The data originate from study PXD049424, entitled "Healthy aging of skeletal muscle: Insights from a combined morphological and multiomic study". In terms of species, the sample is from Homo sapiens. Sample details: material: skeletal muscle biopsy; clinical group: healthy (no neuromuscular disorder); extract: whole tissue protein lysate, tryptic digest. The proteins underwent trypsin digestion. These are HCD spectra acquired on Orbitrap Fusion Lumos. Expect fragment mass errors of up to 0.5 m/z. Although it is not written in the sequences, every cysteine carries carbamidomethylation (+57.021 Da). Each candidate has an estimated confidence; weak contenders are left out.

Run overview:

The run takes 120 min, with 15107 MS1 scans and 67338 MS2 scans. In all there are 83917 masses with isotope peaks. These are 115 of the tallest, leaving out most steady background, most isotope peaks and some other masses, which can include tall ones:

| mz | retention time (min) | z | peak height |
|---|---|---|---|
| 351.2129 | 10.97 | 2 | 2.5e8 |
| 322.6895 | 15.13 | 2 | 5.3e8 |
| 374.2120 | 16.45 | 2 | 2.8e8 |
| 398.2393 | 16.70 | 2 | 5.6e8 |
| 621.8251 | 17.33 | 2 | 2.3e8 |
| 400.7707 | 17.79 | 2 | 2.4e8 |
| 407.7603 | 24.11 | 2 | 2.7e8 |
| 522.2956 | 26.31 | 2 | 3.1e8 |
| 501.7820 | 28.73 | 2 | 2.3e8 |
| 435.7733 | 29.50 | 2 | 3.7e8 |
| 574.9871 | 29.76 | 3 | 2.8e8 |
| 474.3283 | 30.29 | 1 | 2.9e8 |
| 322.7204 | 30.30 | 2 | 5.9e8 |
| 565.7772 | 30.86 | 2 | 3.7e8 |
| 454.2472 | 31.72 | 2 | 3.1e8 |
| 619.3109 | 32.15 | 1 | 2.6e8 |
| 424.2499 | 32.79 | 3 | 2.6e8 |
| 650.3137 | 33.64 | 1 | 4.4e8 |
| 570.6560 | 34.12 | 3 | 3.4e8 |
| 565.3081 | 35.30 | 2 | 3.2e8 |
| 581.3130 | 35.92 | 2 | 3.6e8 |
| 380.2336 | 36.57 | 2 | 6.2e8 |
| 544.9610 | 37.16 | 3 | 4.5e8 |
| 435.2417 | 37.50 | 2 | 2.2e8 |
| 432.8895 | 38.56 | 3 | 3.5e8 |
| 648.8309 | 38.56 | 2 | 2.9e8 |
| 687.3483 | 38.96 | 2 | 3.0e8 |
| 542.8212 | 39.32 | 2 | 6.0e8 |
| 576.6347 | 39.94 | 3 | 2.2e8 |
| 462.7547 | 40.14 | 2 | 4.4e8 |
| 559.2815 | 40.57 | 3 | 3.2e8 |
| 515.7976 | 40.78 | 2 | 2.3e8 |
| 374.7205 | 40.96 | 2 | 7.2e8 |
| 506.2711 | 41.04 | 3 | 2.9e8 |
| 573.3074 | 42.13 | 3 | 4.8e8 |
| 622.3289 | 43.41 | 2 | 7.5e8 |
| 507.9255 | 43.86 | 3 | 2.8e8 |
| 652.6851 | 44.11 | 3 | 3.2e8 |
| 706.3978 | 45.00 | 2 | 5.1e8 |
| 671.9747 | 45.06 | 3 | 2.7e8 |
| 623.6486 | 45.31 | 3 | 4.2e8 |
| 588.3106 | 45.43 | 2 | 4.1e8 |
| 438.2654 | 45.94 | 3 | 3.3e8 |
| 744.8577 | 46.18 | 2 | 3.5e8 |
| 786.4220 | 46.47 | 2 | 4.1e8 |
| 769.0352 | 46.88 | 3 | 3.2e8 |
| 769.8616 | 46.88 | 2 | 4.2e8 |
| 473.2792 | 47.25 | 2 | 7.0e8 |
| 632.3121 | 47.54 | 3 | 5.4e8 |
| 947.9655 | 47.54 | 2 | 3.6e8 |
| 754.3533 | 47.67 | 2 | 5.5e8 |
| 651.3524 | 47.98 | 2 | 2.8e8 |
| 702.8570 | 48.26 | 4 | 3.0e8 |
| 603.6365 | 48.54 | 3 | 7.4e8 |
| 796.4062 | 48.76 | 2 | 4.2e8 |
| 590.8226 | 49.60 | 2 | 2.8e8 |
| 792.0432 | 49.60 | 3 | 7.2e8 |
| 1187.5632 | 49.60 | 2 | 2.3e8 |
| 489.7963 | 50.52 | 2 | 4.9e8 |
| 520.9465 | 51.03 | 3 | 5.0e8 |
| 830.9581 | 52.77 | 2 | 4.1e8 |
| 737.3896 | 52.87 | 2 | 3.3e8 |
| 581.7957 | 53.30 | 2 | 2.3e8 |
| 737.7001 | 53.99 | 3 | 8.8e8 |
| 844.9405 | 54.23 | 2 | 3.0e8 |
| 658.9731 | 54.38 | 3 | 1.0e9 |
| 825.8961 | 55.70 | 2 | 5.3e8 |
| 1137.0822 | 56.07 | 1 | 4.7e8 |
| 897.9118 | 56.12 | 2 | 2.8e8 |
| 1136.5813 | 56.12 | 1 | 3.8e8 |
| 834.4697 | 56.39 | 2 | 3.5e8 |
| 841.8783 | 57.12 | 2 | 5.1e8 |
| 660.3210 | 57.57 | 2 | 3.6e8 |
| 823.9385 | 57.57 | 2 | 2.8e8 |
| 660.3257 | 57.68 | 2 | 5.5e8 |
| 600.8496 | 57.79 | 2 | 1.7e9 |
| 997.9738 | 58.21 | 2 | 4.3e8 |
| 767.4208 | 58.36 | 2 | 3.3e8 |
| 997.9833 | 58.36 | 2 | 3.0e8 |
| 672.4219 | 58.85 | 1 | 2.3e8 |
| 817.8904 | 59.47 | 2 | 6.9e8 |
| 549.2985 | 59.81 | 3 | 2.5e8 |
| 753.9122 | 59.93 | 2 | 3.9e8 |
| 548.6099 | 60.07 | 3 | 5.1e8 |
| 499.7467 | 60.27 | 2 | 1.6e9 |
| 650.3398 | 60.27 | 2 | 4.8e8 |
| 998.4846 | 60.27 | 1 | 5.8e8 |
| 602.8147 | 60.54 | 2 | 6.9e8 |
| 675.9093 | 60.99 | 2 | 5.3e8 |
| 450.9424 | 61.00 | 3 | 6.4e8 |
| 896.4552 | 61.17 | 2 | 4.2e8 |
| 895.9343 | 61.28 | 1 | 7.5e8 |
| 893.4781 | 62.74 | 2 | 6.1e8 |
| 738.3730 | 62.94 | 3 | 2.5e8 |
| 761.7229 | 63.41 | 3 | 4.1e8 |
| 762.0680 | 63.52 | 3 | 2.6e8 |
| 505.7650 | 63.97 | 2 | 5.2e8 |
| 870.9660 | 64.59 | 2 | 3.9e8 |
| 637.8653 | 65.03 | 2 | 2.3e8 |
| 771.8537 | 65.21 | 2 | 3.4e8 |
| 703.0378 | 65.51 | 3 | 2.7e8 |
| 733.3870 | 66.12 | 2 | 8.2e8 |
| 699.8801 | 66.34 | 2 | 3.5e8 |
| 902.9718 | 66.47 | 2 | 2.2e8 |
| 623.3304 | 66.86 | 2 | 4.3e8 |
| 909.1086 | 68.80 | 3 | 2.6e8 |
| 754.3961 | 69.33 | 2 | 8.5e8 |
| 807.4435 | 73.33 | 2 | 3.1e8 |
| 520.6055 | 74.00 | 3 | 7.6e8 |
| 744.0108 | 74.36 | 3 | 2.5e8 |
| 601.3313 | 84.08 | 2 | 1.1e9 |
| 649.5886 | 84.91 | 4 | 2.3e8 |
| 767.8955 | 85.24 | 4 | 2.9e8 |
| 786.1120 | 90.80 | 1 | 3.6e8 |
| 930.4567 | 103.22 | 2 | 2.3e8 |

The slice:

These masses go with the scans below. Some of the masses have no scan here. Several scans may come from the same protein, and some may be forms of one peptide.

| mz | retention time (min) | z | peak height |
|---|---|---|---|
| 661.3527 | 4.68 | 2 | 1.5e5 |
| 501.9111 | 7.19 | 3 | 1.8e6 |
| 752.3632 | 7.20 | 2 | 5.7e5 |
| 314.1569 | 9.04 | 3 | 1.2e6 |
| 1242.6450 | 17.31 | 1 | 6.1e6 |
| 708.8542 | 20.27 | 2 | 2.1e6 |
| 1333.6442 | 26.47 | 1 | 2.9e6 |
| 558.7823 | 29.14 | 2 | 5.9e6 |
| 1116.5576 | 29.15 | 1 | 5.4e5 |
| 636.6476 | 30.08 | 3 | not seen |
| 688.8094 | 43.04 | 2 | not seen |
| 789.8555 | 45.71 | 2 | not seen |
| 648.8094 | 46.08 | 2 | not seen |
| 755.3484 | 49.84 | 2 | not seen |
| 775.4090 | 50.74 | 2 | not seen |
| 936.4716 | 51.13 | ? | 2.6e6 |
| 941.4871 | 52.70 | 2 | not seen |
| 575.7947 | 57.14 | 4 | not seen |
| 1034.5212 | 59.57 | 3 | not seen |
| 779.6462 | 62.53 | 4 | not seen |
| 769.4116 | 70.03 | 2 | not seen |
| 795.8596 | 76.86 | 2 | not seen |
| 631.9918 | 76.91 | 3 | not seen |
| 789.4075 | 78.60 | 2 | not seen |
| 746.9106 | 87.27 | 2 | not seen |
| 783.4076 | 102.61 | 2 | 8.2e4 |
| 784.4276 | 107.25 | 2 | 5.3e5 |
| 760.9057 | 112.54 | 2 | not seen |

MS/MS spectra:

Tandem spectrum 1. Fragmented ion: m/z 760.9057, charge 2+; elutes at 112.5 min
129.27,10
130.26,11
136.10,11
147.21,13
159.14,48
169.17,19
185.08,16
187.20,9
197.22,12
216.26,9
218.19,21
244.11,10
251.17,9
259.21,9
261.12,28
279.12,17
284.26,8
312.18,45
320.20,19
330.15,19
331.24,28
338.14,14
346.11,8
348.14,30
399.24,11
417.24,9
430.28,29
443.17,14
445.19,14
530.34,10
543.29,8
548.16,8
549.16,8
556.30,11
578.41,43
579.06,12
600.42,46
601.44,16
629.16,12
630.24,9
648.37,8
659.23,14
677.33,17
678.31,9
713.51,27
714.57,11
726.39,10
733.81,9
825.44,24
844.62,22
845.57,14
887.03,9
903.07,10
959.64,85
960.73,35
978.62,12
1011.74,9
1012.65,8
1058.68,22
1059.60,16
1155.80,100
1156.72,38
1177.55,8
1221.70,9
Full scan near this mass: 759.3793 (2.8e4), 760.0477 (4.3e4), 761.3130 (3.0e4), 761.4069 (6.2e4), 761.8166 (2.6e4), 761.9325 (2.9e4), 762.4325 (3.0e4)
Peptide matches:
- [Formyl]-YSSPVDMLGIVLAK (confidence 0.75)
- YS[Formyl]SPVDMLGIVLAK (confidence 0.10)
Too few site-determining ions to place the modification firmly.
Marked peaks under the best match: imm Y (136.10), y1 (147.21), y2 (218.19), a2 (251.17), b2-H2O (261.12), b2 (279.12), y3 (331.24), a3 (338.14), b3-H2O (348.14), y4 (430.28), b4-H2O (445.19), y5 (543.29), y11²⁺ (578.41), y6 (600.42), y6 13C (601.44), b6-H2O (659.23), b6 (677.33), b6 13C (678.31), y7 (713.51), y7 13C (714.57), y8 (844.62), y8 13C (845.57), y9 (959.64), y9 13C (960.73), y10 (1058.68), y10 13C (1059.60), y11 (1155.80), y11 13C (1156.72)

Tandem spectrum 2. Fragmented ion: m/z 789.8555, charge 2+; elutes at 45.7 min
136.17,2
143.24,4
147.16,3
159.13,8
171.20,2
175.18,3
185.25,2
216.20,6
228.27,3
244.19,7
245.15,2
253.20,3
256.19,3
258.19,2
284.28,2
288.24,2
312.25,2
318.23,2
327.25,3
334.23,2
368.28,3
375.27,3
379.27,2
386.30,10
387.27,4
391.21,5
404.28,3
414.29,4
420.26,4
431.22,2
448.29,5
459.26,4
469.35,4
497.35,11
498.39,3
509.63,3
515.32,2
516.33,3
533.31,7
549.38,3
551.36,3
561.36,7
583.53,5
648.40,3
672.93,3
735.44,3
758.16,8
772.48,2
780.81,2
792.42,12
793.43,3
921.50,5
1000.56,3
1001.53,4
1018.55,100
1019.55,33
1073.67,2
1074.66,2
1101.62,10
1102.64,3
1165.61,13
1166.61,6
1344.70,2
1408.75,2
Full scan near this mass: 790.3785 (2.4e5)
Peptide matches:
- GIGWM[Oxidation]PEGSVEMNR (confidence 0.99)
Marked peaks: a2 (143.24), imm W (159.13), b2 (171.20), y1 (175.18), b3 (228.27), a4 (386.30), b4 (414.29), y3 (420.26), a5 (533.31), y4 (549.38), b5 (561.36), y10²⁺ (583.53), y5 (648.40), y6 (735.44), y7 (792.42), y7 13C (793.43), y8 (921.50), y9-H2O (1000.56), y9-NH3 (1001.53), y9 (1018.55), y9 13C (1019.55), y10 (1165.61), y10 13C (1166.61), y12 (1408.75)

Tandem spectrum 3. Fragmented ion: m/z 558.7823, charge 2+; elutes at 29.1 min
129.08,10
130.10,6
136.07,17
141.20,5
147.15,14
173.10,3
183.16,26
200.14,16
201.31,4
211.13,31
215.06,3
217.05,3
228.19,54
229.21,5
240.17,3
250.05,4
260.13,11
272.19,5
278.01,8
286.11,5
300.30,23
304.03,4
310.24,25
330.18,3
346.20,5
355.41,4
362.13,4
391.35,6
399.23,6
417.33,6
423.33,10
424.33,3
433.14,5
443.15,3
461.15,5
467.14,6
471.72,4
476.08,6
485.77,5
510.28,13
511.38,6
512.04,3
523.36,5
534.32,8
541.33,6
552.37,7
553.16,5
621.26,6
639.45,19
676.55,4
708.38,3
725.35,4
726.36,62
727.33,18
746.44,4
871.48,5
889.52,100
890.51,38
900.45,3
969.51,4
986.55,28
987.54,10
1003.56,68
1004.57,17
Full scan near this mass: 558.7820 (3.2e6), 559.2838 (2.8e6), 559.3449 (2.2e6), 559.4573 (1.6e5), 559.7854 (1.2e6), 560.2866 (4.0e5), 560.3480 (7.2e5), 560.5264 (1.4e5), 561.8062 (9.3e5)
Peptide matches:
- INYSESLYK (confidence 0.99)
Marked peaks: y1-H2O (129.08), imm Y (136.07), y1 (147.15), a2 (200.14), b2-NH3 (211.13), b2 (228.19), y2 (310.24), b3 (391.35), y3 (423.33), y3 13C (424.33), y4 (510.28), y4 13C (511.38), y5 (639.45), y6-H2O (708.38), y6 (726.36), y6 13C (727.33), y7-H2O (871.48), y7 (889.52), y7 13C (890.51), y8-NH3 (986.55), y8-NH3 13C (987.54), y8 (1003.56), y8 13C (1004.57)

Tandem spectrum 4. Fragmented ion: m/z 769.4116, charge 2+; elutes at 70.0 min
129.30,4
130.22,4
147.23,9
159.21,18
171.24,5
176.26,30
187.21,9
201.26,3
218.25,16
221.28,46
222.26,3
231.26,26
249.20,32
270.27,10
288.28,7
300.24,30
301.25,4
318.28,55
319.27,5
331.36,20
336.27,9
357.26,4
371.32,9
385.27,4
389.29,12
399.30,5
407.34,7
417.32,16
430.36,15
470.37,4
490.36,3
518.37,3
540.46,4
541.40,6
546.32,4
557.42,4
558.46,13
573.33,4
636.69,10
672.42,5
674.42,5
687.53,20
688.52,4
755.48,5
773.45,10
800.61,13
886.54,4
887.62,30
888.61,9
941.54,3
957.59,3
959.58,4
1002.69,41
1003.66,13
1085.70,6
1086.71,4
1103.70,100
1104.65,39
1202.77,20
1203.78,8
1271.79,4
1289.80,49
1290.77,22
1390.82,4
Peptide matches:
- FTSVTDSLEQVLAK (confidence 0.99)
Marked peaks: y1-H2O (129.30), y1 (147.23), y2-NH3 (201.26), y2 (218.25), a2 (221.28), b2-H2O (231.26), b2 (249.20), b3-H2O (318.28), y3 (331.36), b3 (336.27), a4 (407.34), b4-H2O (417.32), y4 (430.36), b5-H2O (518.37), y5-H2O (540.46), y5-NH3 (541.40), y5 (558.46), y12-H2O²⁺ (636.69), y6 (687.53), y6 13C (688.52), y7 (800.61), y8 (887.62), y8 13C (888.61), y9 (1002.69), y9 13C (1003.66), y10-H2O (1085.70), y10 (1103.70), y10 13C (1104.65), y11 (1202.77), y11 13C (1203.78), y12-H2O (1271.79), y12 (1289.80), y12 13C (1290.77), y13 (1390.82)

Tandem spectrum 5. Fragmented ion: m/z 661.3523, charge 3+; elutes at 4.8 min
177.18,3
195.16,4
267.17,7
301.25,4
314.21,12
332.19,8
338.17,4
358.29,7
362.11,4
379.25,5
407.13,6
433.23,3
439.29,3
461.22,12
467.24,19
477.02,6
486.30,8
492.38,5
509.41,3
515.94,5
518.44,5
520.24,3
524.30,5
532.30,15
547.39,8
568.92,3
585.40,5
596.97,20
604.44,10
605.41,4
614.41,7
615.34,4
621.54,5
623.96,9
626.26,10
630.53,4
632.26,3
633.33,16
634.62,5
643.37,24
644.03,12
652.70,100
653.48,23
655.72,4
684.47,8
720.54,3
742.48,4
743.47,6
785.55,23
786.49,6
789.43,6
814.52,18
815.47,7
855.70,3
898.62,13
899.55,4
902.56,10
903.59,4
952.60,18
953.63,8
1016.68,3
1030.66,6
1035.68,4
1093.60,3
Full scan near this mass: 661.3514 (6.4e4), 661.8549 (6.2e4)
Peptide matches: no reliable match

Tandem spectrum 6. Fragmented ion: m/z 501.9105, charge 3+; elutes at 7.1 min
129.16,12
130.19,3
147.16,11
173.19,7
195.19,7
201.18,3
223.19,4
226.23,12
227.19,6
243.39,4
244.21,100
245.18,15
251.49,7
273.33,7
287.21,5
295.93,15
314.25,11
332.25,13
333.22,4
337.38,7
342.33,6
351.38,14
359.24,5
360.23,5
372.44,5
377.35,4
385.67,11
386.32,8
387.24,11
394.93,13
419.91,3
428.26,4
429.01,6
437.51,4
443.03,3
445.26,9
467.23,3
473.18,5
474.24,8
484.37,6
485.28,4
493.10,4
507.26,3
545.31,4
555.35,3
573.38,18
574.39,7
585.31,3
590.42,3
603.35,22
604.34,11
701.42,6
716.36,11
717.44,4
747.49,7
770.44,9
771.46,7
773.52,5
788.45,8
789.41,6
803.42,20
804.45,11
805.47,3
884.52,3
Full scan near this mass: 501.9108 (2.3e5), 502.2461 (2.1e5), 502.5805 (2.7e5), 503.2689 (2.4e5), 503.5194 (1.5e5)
Peptide matches:
- GHHIGAQSIEDDPK (confidence 0.99)
Marked peaks: y1-H2O (129.16), y1 (147.16), b2 (195.19), b4²⁺ (223.19), y2-H2O (226.23), y2 (244.21), b6²⁺ (287.21), b3-H2O (314.25), b3 (332.25), b7²⁺ (351.38), y3 (359.24), b8²⁺ (394.93), b4 (445.26), y4 (474.24), b5-H2O (484.37), b6-H2O (555.35), b6 (573.38), b6 13C (574.39), y5-H2O (585.31), y5 (603.35), y5 13C (604.34), b7 (701.42), y6 (716.36), y6 13C (717.44), b8-H2O (770.44), b8 (788.45), y7 (803.42), y7 13C (804.45), b9-NH3 (884.52)

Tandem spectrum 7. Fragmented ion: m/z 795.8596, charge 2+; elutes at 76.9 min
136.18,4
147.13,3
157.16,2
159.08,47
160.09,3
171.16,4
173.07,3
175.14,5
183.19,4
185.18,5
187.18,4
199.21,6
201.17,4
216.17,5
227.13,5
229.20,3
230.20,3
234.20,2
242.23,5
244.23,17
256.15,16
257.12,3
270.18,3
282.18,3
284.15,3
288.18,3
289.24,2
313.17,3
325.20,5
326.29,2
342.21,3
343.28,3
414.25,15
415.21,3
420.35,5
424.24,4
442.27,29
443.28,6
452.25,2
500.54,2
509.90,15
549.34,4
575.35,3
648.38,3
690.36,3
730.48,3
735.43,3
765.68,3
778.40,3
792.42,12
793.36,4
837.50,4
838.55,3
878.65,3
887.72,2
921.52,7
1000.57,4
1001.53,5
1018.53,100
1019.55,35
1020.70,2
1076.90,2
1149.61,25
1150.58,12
Compared with scan 2, the neutral mass is about 12.01 Da heavier. Shared peaks include that scan's y1, y3, y4, y5, y6, y7, y8 and y9.
Peptide matches:
- [Formyl]-GIGWMPEGSVEMNR (confidence 0.80)
Marked peaks: y1-H2O (157.16), imm W (159.08), a2 (171.16), y1 (175.14), b2 (199.21), b3 (256.15), y2 (289.24), a4 (414.25), y3 (420.35), b4-H2O (424.24), b4 (442.27), b4 13C (443.28), y9²⁺ (509.90), y4 (549.34), y10²⁺ (575.35), y5 (648.38), y6 (735.43), y7 (792.42), y7 13C (793.36), y8 (921.52), y9-H2O (1000.57), y9-NH3 (1001.53), y9 (1018.53), y9 13C (1019.55), y10 (1149.61), y10 13C (1150.58)

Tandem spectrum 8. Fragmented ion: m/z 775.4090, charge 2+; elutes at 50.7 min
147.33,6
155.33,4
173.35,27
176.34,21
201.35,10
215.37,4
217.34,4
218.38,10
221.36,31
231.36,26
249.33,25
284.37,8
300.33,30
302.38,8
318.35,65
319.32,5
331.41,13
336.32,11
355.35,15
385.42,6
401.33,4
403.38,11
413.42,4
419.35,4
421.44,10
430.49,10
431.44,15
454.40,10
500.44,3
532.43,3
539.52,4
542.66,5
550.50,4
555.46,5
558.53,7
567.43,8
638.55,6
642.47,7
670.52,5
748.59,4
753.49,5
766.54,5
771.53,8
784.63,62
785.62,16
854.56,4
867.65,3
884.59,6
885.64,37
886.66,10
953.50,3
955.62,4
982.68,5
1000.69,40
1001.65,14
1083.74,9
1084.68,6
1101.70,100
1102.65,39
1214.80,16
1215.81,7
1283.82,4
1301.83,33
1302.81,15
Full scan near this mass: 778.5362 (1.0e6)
Peptide matches:
- FTSITDTPEQVLAK (confidence 0.99)
Marked peaks: y1 (147.33), y2-NH3 (201.35), y2 (218.38), a2 (221.36), b2-H2O (231.36), b2 (249.33), b3-H2O (318.35), y3 (331.41), b3 (336.32), y4-NH3 (413.42), a4 (421.44), y4 (430.49), b4-H2O (431.44), b5-H2O (532.43), b5 (550.50), y5 (558.53), y12-H2O²⁺ (642.47), y6-NH3 (670.52), b7-H2O (748.59), y7 (784.63), y7 13C (785.62), y8-H2O (867.65), y8 (885.64), y8 13C (886.66), y9-H2O (982.68), y9 (1000.69), y9 13C (1001.65), y10-H2O (1083.74), y10 (1101.70), y10 13C (1102.65), y11 (1214.80), y11 13C (1215.81), y12-H2O (1283.82), y12 (1301.83), y12 13C (1302.81)

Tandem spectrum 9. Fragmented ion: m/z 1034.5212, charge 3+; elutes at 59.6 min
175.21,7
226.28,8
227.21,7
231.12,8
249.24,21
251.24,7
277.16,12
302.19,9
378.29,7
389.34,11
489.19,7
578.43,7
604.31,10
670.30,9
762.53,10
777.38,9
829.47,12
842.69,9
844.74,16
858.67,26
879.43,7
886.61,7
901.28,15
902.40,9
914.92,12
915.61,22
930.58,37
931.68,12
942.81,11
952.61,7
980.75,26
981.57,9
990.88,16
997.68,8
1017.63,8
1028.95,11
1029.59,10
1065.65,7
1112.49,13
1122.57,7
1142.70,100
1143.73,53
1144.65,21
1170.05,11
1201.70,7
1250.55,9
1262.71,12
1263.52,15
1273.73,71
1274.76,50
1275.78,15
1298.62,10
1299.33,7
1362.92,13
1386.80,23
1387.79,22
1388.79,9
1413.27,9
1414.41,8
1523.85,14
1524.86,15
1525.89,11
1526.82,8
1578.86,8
Peptide matches:
- LYTEAWDKDKTQVHIMPDTPEIMLAR (confidence 0.99)
Marked peaks: y1 (175.21), a2 (249.24), b2 (277.16), y5²⁺ (302.19), b3 (378.29), b4-H2O (489.19), b5 (578.43), y13²⁺ (762.53), y7 (829.47), b14²⁺ (858.67), b7 (879.43), b15²⁺ (914.92), y8 (930.58), y8 13C (931.68), y24³⁺ (942.81), b16²⁺ (980.75), y17²⁺ (990.88), y19²⁺ (1112.49), b9 (1122.57), y10 (1142.70), y10 13C (1143.73), y20²⁺ (1170.05), b10 or b21²⁺ (1250.55), y21²⁺ (1262.71), y11 (1273.73), y11 13C (1274.76), y23²⁺ (1362.92), y12 (1386.80), y12 13C (1387.79), y24²⁺ (1413.27), y13 (1523.85), y13 13C (1524.86), b13 (1578.86)

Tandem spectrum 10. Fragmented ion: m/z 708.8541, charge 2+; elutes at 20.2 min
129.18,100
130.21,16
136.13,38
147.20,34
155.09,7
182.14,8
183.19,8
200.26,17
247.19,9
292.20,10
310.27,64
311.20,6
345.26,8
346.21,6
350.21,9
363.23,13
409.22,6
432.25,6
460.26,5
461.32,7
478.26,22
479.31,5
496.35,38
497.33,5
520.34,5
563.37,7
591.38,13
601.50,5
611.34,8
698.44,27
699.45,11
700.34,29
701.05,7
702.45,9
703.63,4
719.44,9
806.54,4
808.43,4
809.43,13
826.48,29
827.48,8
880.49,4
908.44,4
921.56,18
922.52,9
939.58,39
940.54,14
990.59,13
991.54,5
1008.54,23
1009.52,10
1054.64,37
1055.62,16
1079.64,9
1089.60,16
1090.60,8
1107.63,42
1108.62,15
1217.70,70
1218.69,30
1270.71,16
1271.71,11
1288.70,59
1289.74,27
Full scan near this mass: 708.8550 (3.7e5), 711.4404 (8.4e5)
Peptide matches:
- KAYDLQSDSVYK (confidence 0.99)
Marked peaks: y1-H2O (129.18), imm Y (136.13), y1 (147.20), b2-H2O (182.14), b2 (200.26), y2-H2O (292.20), y2 (310.27), b3-H2O (345.26), b3 (363.23), y3 (409.22), b4-H2O (460.26), b4-NH3 (461.32), b4 (478.26), y4 (496.35), y4 13C (497.33), a5 (563.37), b5 (591.38), y5 (611.34), y6 (698.44), y6 13C (699.45), b6-NH3 (702.45), b6-NH3 13C (703.63), b6 (719.44), b7 (806.54), y7-H2O (808.43), y7-NH3 (809.43), y7 (826.48), y7 13C (827.48), b8 (921.56), y8 (939.58), y8 13C (940.54), b9-H2O (990.59), b9 (1008.54), b9 13C (1009.52), y9 (1054.64), y9 13C (1055.62), a10 (1079.64), b10-H2O (1089.60), b10 (1107.63), b10 13C (1108.62), y10 (1217.70), y10 13C (1218.69), b11 (1270.71), y11 (1288.70), y11 13C (1289.74)

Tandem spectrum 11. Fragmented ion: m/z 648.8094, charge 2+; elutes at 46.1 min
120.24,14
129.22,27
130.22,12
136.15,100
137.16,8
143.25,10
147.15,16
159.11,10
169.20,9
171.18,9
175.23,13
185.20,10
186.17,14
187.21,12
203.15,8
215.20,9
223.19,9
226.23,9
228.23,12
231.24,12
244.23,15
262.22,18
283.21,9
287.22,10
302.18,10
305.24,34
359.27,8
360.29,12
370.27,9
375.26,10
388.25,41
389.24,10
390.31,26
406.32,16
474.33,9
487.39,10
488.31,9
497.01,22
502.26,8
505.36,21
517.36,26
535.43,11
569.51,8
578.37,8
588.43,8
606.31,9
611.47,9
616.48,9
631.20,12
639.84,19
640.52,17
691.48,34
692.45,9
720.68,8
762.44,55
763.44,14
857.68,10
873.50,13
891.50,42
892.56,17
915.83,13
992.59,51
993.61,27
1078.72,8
Peptide matches:
- [Formyl]-LYTEAWDKDK (confidence 0.90)
Marked peaks: y1-H2O (129.22), imm Y (136.15), y1 (147.15), imm W (159.11), y2-H2O (244.23), y2 (262.22), b2-H2O (287.22), b2 (305.24), b3-H2O (388.25), b3-H2O 13C (389.24), y3 (390.31), b3 (406.32), y8²⁺ (497.01), y4 (505.36), b4-H2O (517.36), b4 (535.43), y9²⁺ or a5 (578.37), b5-H2O (588.43), b5 (606.31), precursor-H2O²⁺ (639.84), y5 (691.48), y5 13C (692.45), y6 (762.44), y6 13C (763.44), y7-H2O (873.50), y7 (891.50), y7 13C (892.56), y8 (992.59), y8 13C (993.61)

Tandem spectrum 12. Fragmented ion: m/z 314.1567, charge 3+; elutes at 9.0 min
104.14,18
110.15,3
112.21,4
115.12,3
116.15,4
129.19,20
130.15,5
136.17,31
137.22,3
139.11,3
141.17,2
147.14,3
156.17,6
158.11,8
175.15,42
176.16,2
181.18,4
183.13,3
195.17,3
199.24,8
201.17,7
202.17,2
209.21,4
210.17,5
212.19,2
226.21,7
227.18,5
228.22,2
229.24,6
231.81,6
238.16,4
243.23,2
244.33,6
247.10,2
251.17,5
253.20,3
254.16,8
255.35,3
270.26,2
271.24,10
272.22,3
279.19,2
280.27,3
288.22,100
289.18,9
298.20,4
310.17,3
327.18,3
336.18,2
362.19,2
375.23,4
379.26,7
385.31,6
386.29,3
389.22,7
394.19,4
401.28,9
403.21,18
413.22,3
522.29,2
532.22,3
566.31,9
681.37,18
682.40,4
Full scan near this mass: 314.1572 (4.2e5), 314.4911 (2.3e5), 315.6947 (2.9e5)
Peptide matches:
- MKDYDLR (confidence 0.95)
Marked peaks: imm M (104.14), imm Y (136.17), y1 (175.15), y2-NH3 (271.24), y2 (288.22), b3 (375.23), y3 (403.21), y4 (566.31), y5 (681.37), y5 13C (682.40)

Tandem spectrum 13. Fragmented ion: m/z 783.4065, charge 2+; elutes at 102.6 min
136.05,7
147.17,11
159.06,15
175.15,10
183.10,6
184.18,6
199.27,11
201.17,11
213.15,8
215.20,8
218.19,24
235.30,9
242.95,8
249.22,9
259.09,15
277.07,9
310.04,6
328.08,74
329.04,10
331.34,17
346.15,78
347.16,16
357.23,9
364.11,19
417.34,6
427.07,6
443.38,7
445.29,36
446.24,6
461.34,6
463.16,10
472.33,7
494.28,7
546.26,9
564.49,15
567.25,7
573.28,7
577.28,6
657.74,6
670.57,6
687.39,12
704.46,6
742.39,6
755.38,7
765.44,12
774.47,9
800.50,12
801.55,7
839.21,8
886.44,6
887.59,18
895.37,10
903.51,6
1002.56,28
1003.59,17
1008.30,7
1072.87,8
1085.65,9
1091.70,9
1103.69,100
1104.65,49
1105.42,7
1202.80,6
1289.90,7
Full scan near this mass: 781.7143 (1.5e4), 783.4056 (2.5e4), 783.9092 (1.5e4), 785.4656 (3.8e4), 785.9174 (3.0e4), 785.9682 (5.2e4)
Relative to scan 4, this peptide measures about 27.99 Da heavier. Shared peaks include scan 4's y3, y6, y7, y8, y9, y10, y11 and y12. Moved by the same mass: scan 4's b2 to 277.07, b3 to 364.11.
Peptide matches:
- [Formyl]-FTSVTDSLEQVLAK (confidence 0.85)
Marked peaks: y1 (147.17), y2-NH3 (201.17), y2 (218.19), a2 (249.22), b2-H2O (259.09), b2 (277.07), y3 (331.34), b3-H2O (346.15), b3 (364.11), b4-H2O (445.29), b4-H2O 13C (446.24), b4 (463.16), b5-H2O (546.26), b5 (564.49), y6 (687.39), precursor-H2O²⁺ (774.47), y7 (800.50), y7 13C (801.55), y8 (887.59), y9 (1002.56), y9 13C (1003.59), b9 (1008.30), y10-H2O (1085.65), y10 (1103.69), y10 13C (1104.65), y11 (1202.80), y12 (1289.90)

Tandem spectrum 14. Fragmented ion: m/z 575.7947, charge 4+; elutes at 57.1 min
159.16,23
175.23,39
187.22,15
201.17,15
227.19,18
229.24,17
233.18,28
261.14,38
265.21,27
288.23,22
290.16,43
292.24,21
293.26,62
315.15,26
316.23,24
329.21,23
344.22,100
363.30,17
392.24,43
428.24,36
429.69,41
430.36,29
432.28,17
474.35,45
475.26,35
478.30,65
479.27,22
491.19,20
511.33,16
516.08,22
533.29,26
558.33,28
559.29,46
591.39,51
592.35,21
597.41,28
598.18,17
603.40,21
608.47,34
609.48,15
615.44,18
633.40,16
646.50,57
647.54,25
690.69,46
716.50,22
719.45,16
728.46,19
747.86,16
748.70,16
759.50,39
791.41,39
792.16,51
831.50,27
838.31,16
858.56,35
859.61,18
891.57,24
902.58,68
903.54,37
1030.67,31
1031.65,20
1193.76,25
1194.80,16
Relative to scan 10, the neutral mass is about 883.46 Da heavier. The peaks in common include scan 10's b3, b4, b5 and b6. Moved by the same mass: scan 10's y1 to 1030.67 (y8 here), y2 to 1193.76 (y9 here).
Peptide matches:
- KAYDLQSDSVYKADLEWLR (confidence 0.99)
Marked peaks: imm W (159.16), y1 (175.23), y2 (288.23), b3 (363.30), y3 (474.35), b4 (478.30), b4 13C (479.27), y8²⁺ (516.08), b5 (591.39), b5 13C (592.35), y9²⁺ (597.41), y4 (603.40), y15³⁺ (608.47), y11²⁺ (690.69), y5 (716.50), b6 (719.45), y12²⁺ (747.86), y13²⁺ (791.41), y6 (831.50), y7 (902.58), y7 13C (903.54), y8 (1030.67), y8 13C (1031.65), y9 (1193.76), y9 13C (1194.80)

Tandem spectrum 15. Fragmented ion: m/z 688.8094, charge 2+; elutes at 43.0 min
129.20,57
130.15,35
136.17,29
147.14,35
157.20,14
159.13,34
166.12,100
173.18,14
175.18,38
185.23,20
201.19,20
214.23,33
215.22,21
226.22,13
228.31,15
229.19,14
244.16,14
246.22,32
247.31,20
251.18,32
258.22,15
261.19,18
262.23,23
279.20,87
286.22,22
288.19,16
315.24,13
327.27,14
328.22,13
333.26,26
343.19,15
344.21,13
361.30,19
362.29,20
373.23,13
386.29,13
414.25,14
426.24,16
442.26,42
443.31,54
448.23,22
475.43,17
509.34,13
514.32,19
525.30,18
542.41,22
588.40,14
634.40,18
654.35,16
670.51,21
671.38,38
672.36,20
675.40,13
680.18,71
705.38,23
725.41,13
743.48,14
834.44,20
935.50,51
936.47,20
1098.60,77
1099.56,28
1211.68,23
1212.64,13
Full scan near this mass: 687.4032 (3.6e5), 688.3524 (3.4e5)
Peptide matches:
- [Formyl]-HLYTEAWDADK (confidence 0.90)
Marked peaks: y1-H2O (129.20), imm Y (136.17), y1 (147.14), imm W (159.13), b1 (166.12), y2-H2O (244.16), a2 (251.18), b2-H2O (261.19), y2 (262.23), b2 (279.20), y3-H2O (315.24), y3 (333.26), a3 (414.25), b3 (442.26), y4 (448.23), b4-H2O (525.30), y5 (634.40), b5-H2O (654.35), precursor-H2O²⁺ (680.18), y6 (705.38), b6-H2O (725.41), b6 (743.48), y7 (834.44), y8 (935.50), y8 13C (936.47), y9 (1098.60), y9 13C (1099.56), y10 (1211.68), y10 13C (1212.64)

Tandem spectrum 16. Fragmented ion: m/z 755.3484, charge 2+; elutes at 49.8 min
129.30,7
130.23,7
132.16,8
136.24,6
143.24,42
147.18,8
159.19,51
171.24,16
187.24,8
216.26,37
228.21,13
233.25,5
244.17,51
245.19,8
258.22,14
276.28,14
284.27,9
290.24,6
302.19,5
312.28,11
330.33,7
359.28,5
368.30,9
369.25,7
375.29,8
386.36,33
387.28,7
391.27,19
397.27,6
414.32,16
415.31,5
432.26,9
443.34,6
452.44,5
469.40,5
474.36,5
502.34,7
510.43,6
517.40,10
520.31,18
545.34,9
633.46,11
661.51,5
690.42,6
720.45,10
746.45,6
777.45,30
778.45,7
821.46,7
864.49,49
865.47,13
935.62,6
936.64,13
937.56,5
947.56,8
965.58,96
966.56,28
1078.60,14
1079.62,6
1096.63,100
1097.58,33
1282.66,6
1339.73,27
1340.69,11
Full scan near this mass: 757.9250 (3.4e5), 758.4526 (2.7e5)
Peptide matches:
- GIGWMTSGSLEDEK (confidence 0.99)
Marked peaks: y1-H2O (129.30), y1-NH3 (130.23), a2 (143.24), y1 (147.18), imm W (159.19), b2 (171.24), b3 (228.21), y2-H2O (258.22), y2 (276.28), a4 (386.36), y3 (391.27), b4-NH3 (397.27), b4 (414.32), b4 13C (415.31), y9-H2O²⁺ (474.36), y4-H2O (502.34), a5 (517.40), y4 (520.31), b5 (545.34), y5 (633.46), y12-H2O²⁺ (661.51), y6 (720.45), precursor-H2O²⁺ (746.45), y7 (777.45), y7 13C (778.45), y8 (864.49), y8 13C (865.47), y9-H2O (947.56), y9 (965.58), y9 13C (966.56), y10-H2O (1078.60), y10 (1096.63), y10 13C (1097.58), y11 (1282.66), y12 (1339.73), y12 13C (1340.69)

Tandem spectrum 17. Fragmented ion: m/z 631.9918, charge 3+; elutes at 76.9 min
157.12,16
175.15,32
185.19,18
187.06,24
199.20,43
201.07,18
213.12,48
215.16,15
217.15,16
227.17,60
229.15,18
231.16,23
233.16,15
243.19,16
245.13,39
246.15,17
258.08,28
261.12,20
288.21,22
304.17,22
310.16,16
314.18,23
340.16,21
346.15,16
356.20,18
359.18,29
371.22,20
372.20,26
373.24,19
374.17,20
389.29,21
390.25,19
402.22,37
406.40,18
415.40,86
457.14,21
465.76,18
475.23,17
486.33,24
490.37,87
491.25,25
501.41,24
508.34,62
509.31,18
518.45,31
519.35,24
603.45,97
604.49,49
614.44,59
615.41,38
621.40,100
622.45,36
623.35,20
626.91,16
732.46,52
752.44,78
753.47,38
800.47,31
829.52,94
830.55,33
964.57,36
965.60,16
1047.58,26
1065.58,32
Peptide matches:
- [Formyl]-TQIHIMPDTPEIMLAR (confidence 0.60)
- T[Formyl]QIHIMPDTPEIMLAR (confidence 0.15)
Too few site-determining ions to place the modification firmly.
Marked peaks under the best match: y1-H2O (157.12), y1 (175.15), y2-NH3 (229.15), b2 (258.08), y3 (359.18), b3 (371.22), y7²⁺ (415.40), y8²⁺ (465.76), y4 (490.37), b4 (508.34), b4 13C (509.31), y5 (603.45), y5 13C (604.49), b5 (621.40), b5 13C (622.45), y6 (732.46), b6 (752.44), b6 13C (753.47), y7 (829.52), y7 13C (830.55), b8 (964.57), b8 13C (965.60), b9-H2O (1047.58), b9 (1065.58)

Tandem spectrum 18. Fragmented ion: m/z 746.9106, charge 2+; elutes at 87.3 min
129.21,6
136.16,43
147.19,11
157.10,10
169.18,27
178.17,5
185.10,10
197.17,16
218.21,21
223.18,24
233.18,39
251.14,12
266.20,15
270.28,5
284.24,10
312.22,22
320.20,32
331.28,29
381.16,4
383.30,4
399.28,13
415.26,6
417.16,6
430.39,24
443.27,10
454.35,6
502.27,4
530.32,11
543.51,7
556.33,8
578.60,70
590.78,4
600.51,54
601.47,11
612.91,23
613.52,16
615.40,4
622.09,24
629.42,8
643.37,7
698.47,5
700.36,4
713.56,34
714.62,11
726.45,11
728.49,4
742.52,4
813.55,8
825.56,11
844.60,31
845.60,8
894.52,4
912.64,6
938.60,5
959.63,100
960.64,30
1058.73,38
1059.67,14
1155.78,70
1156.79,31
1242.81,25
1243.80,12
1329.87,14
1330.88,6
Peptide matches:
- YSSPVDMLGIVLAK (confidence 0.99)
Marked peaks: y1-H2O (129.21), y1 (147.19), y2 (218.21), a2 (223.18), b2-H2O (233.18), b2 (251.14), b3-H2O (320.20), y3 (331.28), b4-H2O (417.16), y4 (430.39), y5 (543.51), y11²⁺ (578.60), y6 (600.51), y6 13C (601.47), y12-H2O²⁺ (612.91), y12²⁺ (622.09), y7 (713.56), y7 13C (714.62), y8 (844.60), y8 13C (845.60), y9 (959.63), y9 13C (960.64), y10 (1058.73), y10 13C (1059.67), y11 (1155.78), y11 13C (1156.79), y12 (1242.81), y12 13C (1243.80), y13 (1329.87), y13 13C (1330.88)

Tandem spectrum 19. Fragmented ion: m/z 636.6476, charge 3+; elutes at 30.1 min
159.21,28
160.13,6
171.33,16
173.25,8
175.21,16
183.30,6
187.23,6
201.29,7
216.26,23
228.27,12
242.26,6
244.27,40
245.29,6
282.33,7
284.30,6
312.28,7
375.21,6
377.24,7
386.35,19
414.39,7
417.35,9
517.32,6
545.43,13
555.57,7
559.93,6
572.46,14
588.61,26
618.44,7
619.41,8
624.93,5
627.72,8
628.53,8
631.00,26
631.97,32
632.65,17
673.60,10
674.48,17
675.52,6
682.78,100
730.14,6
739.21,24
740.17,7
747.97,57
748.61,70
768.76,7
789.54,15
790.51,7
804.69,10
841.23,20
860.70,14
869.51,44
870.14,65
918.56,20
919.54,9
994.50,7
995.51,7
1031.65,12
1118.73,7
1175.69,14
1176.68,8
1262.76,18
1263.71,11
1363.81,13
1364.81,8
Relative to scan 16, this peptide measures about 398.24 Da heavier. Recurring here: that scan's b2, b3 and b4. Moved by the same mass: scan 16's y1 to 545.43 (y4 here), y2 to 674.48 (y5 here), y3 to 789.54 (y6 here), y4 to 918.56 (y7 here), y5 to 1031.65 (y8 here).
Peptide matches:
- GIGWMTSGSLEDEKNKR (confidence 0.99)
Marked peaks: imm W (159.21), b2 (171.33), y1 (175.21), b3 (228.27), a4 (386.35), b4 (414.39), y3 (417.35), a5 (517.32), y4 (545.43), y9²⁺ (559.93), y10²⁺ (588.61), precursor-H2O³⁺ (631.00), y11²⁺ (631.97), b13-H2O²⁺ or y12-H2O²⁺ (673.60), y5 (674.48), y5 13C (675.52), y12²⁺ or b13²⁺ (682.78), y13²⁺ (747.97), y6 (789.54), y14²⁺ (841.23), y15-H2O²⁺ (860.70), y15²⁺ (869.51), y7 (918.56), y7 13C (919.54), y8 (1031.65), y9 (1118.73), y10 (1175.69), y10 13C (1176.68), y11 (1262.76), y11 13C (1263.71), y12 (1363.81), y12 13C (1364.81)

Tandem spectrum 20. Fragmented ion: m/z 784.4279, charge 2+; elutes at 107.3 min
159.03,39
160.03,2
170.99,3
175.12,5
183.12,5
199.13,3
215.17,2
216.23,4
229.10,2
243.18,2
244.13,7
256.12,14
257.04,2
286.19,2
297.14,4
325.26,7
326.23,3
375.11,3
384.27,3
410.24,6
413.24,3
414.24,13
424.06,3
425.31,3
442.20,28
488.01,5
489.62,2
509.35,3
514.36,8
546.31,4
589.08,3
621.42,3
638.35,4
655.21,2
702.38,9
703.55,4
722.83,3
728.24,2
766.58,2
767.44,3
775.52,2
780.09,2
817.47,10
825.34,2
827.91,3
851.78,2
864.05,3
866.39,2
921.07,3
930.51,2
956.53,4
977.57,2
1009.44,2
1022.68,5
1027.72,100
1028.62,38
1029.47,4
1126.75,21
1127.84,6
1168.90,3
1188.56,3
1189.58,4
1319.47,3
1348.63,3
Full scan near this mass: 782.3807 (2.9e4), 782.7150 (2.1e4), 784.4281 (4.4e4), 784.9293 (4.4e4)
Peptide matches:
- [Formyl]-GIGWVPIDSLEVVR (confidence 0.80)
Marked peaks: imm W (159.03), y1 (175.12), b2 (199.13), b3 (256.12), a4 (414.24), b4 (442.20), y9²⁺ (514.36), b6 (638.35), y6 (702.38), y6 13C (703.55), precursor-H2O²⁺ (775.52), y7 (817.47), b8 (866.39), y8 (930.51), y9 (1027.72), y9 13C (1028.62), y10 (1126.75), y10 13C (1127.84)

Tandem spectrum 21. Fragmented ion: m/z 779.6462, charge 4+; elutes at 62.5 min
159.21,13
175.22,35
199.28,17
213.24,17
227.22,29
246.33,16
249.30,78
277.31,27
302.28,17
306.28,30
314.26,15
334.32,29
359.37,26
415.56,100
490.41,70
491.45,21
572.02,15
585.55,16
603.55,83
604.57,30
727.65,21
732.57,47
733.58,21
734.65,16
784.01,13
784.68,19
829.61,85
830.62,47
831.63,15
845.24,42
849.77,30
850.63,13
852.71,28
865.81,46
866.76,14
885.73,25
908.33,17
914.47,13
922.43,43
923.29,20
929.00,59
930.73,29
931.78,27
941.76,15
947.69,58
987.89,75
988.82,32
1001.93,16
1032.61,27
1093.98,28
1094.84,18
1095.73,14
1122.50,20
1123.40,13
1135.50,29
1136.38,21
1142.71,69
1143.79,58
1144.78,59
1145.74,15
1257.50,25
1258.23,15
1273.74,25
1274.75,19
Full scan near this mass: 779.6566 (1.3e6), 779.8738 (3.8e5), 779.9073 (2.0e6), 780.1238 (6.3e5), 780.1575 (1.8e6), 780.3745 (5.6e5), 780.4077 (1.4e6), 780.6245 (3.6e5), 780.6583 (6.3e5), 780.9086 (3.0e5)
Peptide matches:
- LYTEAWDKDKTQIHIMPDTPEIMLAR (confidence 0.99)
Marked peaks: imm W (159.21), y1 (175.22), y2 (246.33), a2 (249.30), b2 (277.31), y5²⁺ (302.28), y3 (359.37), y7²⁺ (415.56), y4 (490.41), y4 13C (491.45), y5-H2O (585.55), y5 (603.55), y5 13C (604.57), y6 (732.57), y6 13C (733.58), y7 (829.61), y7 13C (830.62), b14²⁺ (865.81), b15²⁺ (922.43), y8 (930.73), b16²⁺ (987.89), y25³⁺ (1001.93), b18²⁺ (1093.98), b9 (1122.50), b9 13C (1123.40), y10 (1142.71), y10 13C (1143.79), b21²⁺ (1257.50), y11 (1273.74), y11 13C (1274.75)

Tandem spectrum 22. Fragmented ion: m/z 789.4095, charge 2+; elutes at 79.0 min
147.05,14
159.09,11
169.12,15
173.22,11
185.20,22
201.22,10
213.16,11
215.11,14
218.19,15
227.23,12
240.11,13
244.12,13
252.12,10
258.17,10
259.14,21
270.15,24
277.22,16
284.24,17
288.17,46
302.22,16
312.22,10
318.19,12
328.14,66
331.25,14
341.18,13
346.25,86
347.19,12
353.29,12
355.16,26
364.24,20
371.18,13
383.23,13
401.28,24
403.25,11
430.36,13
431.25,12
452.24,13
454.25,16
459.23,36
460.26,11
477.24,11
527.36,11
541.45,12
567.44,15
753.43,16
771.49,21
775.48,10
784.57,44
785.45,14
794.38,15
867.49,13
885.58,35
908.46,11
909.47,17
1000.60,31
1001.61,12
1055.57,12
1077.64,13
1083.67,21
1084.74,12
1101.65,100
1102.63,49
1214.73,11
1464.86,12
Against scan 8, this peptide measures about 28.00 Da heavier. The peaks in common include scan 8's y2, y3, y4, y7, y8, y9, y10 and y11. Moved by the same mass: that scan's b2 to 277.22, b3 to 364.24.
Peptide matches:
- [Formyl]-FTSITDTPEQVLAK (confidence 0.85)
Marked peaks: y1 (147.05), y2-NH3 (201.22), y2 (218.19), b2-H2O (259.14), b2 (277.22), y3 (331.25), b3-H2O (346.25), b3 (364.24), y4 (430.36), b4-H2O (459.23), b4-H2O 13C (460.26), b4 (477.24), y5-NH3 (541.45), y7 (784.57), y7 13C (785.45), b7 (794.38), y8 (885.58), y9 (1000.60), y9 13C (1001.61), y10-H2O (1083.67), y10-H2O 13C (1084.74), y10 (1101.65), y10 13C (1102.63), y11 (1214.73)

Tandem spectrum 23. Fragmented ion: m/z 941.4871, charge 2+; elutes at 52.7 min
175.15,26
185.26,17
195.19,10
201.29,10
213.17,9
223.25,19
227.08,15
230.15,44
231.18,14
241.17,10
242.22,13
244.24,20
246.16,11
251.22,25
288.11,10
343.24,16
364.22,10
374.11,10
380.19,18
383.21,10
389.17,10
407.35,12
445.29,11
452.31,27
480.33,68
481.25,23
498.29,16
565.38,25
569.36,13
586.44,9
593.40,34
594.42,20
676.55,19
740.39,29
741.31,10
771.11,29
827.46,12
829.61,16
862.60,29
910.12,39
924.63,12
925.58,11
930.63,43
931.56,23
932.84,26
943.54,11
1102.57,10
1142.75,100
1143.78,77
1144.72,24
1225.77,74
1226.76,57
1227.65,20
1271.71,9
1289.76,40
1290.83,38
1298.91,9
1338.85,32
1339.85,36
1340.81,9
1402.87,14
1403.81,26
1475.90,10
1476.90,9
Against scan 21, this peptide measures about 1233.60 Da lighter. The peaks in common include that scan's y1, y2, y7, y8 and y10.
Peptide matches:
- TQIHIM[Oxidation]PDTPEIMLAR (confidence 0.99)
Marked peaks: y1 (175.15), b2-NH3 (213.17), b2 (230.15), y2 (246.16), b3 (343.24), a4 (452.31), b4 (480.33), b4 13C (481.25), a5 (565.38), y5-NH3 (586.44), b5 (593.40), b6 (740.39), b6 13C (741.31), y7 (829.61), y8 (930.63), y8 13C (931.56), y10 (1142.75), y10 13C (1143.78), y11-H2O (1271.71), y11 (1289.76), y11 13C (1290.83), y12 (1402.87)

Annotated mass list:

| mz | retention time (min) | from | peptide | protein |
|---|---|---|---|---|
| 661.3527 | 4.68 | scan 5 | unknown | - |
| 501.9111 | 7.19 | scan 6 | GHHIGAQSIEDDPK | NEB |
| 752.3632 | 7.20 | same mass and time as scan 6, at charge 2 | GHHIGAQSIEDDPK | NEB |
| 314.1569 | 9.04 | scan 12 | MKDYDLR | NEB |
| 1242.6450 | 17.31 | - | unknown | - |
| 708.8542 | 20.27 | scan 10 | KAYDLQSDSVYK | NEB |
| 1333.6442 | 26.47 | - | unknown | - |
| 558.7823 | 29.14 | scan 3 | INYSESLYK | NEB |
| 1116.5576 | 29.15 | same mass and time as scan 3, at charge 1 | INYSESLYK | NEB |
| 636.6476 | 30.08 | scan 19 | GIGWMTSGSLEDEKNKR | NEB |
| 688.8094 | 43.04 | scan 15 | [Formyl]-HLYTEAWDADK | NEB |
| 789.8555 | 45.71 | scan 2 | GIGWM[Oxidation]PEGSVEMNR | NEB |
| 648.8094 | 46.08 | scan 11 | [Formyl]-LYTEAWDKDK | NEB |
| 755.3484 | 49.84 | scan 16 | GIGWMTSGSLEDEK | NEB |
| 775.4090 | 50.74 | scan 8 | FTSITDTPEQVLAK | NEB |
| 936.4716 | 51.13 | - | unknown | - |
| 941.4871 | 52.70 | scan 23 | TQIHIM[Oxidation]PDTPEIMLAR | NEB |
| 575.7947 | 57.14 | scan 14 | KAYDLQSDSVYKADLEWLR | NEB |
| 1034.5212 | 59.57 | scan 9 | LYTEAWDKDKTQVHIMPDTPEIMLAR | NEB |
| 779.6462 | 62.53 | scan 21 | LYTEAWDKDKTQIHIMPDTPEIMLAR | NEB |
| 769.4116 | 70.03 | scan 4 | FTSVTDSLEQVLAK | NEB |
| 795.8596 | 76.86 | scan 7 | [Formyl]-GIGWMPEGSVEMNR (uncertain) | NEB, if the peptide is right |
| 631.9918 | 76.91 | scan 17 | [Formyl]-TQIHIMPDTPEIMLAR (uncertain) | NEB, if the peptide is right |
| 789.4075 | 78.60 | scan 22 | [Formyl]-FTSITDTPEQVLAK | NEB |
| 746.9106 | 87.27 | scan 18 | YSSPVDMLGIVLAK | NEB |
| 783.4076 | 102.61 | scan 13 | [Formyl]-FTSVTDSLEQVLAK | NEB |
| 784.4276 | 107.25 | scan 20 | [Formyl]-GIGWVPIDSLEVVR (uncertain) | NEB, if the peptide is right |
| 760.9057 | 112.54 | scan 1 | [Formyl]-YSSPVDMLGIVLAK (site uncertain) | NEB |

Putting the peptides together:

- Scans 1, 2, 3, 4, 6, 8, 9, 10, 11, 12, 13, 14, 15, 16, 18, 19, 21, 22 and 23: 16 peptides of Nebulin (NEB, P20929). These scans cover residues 2664-2680, 2722-2731, 2942-2955, 2965-2990, 2994-3002, 3451-3476, 3572-3585, 3671-3684, 3936-3946, 3982-3988, 4018-4031 and 4103-4135 of its 8525 residues. Scans 7, 17 and 20 may belong here too.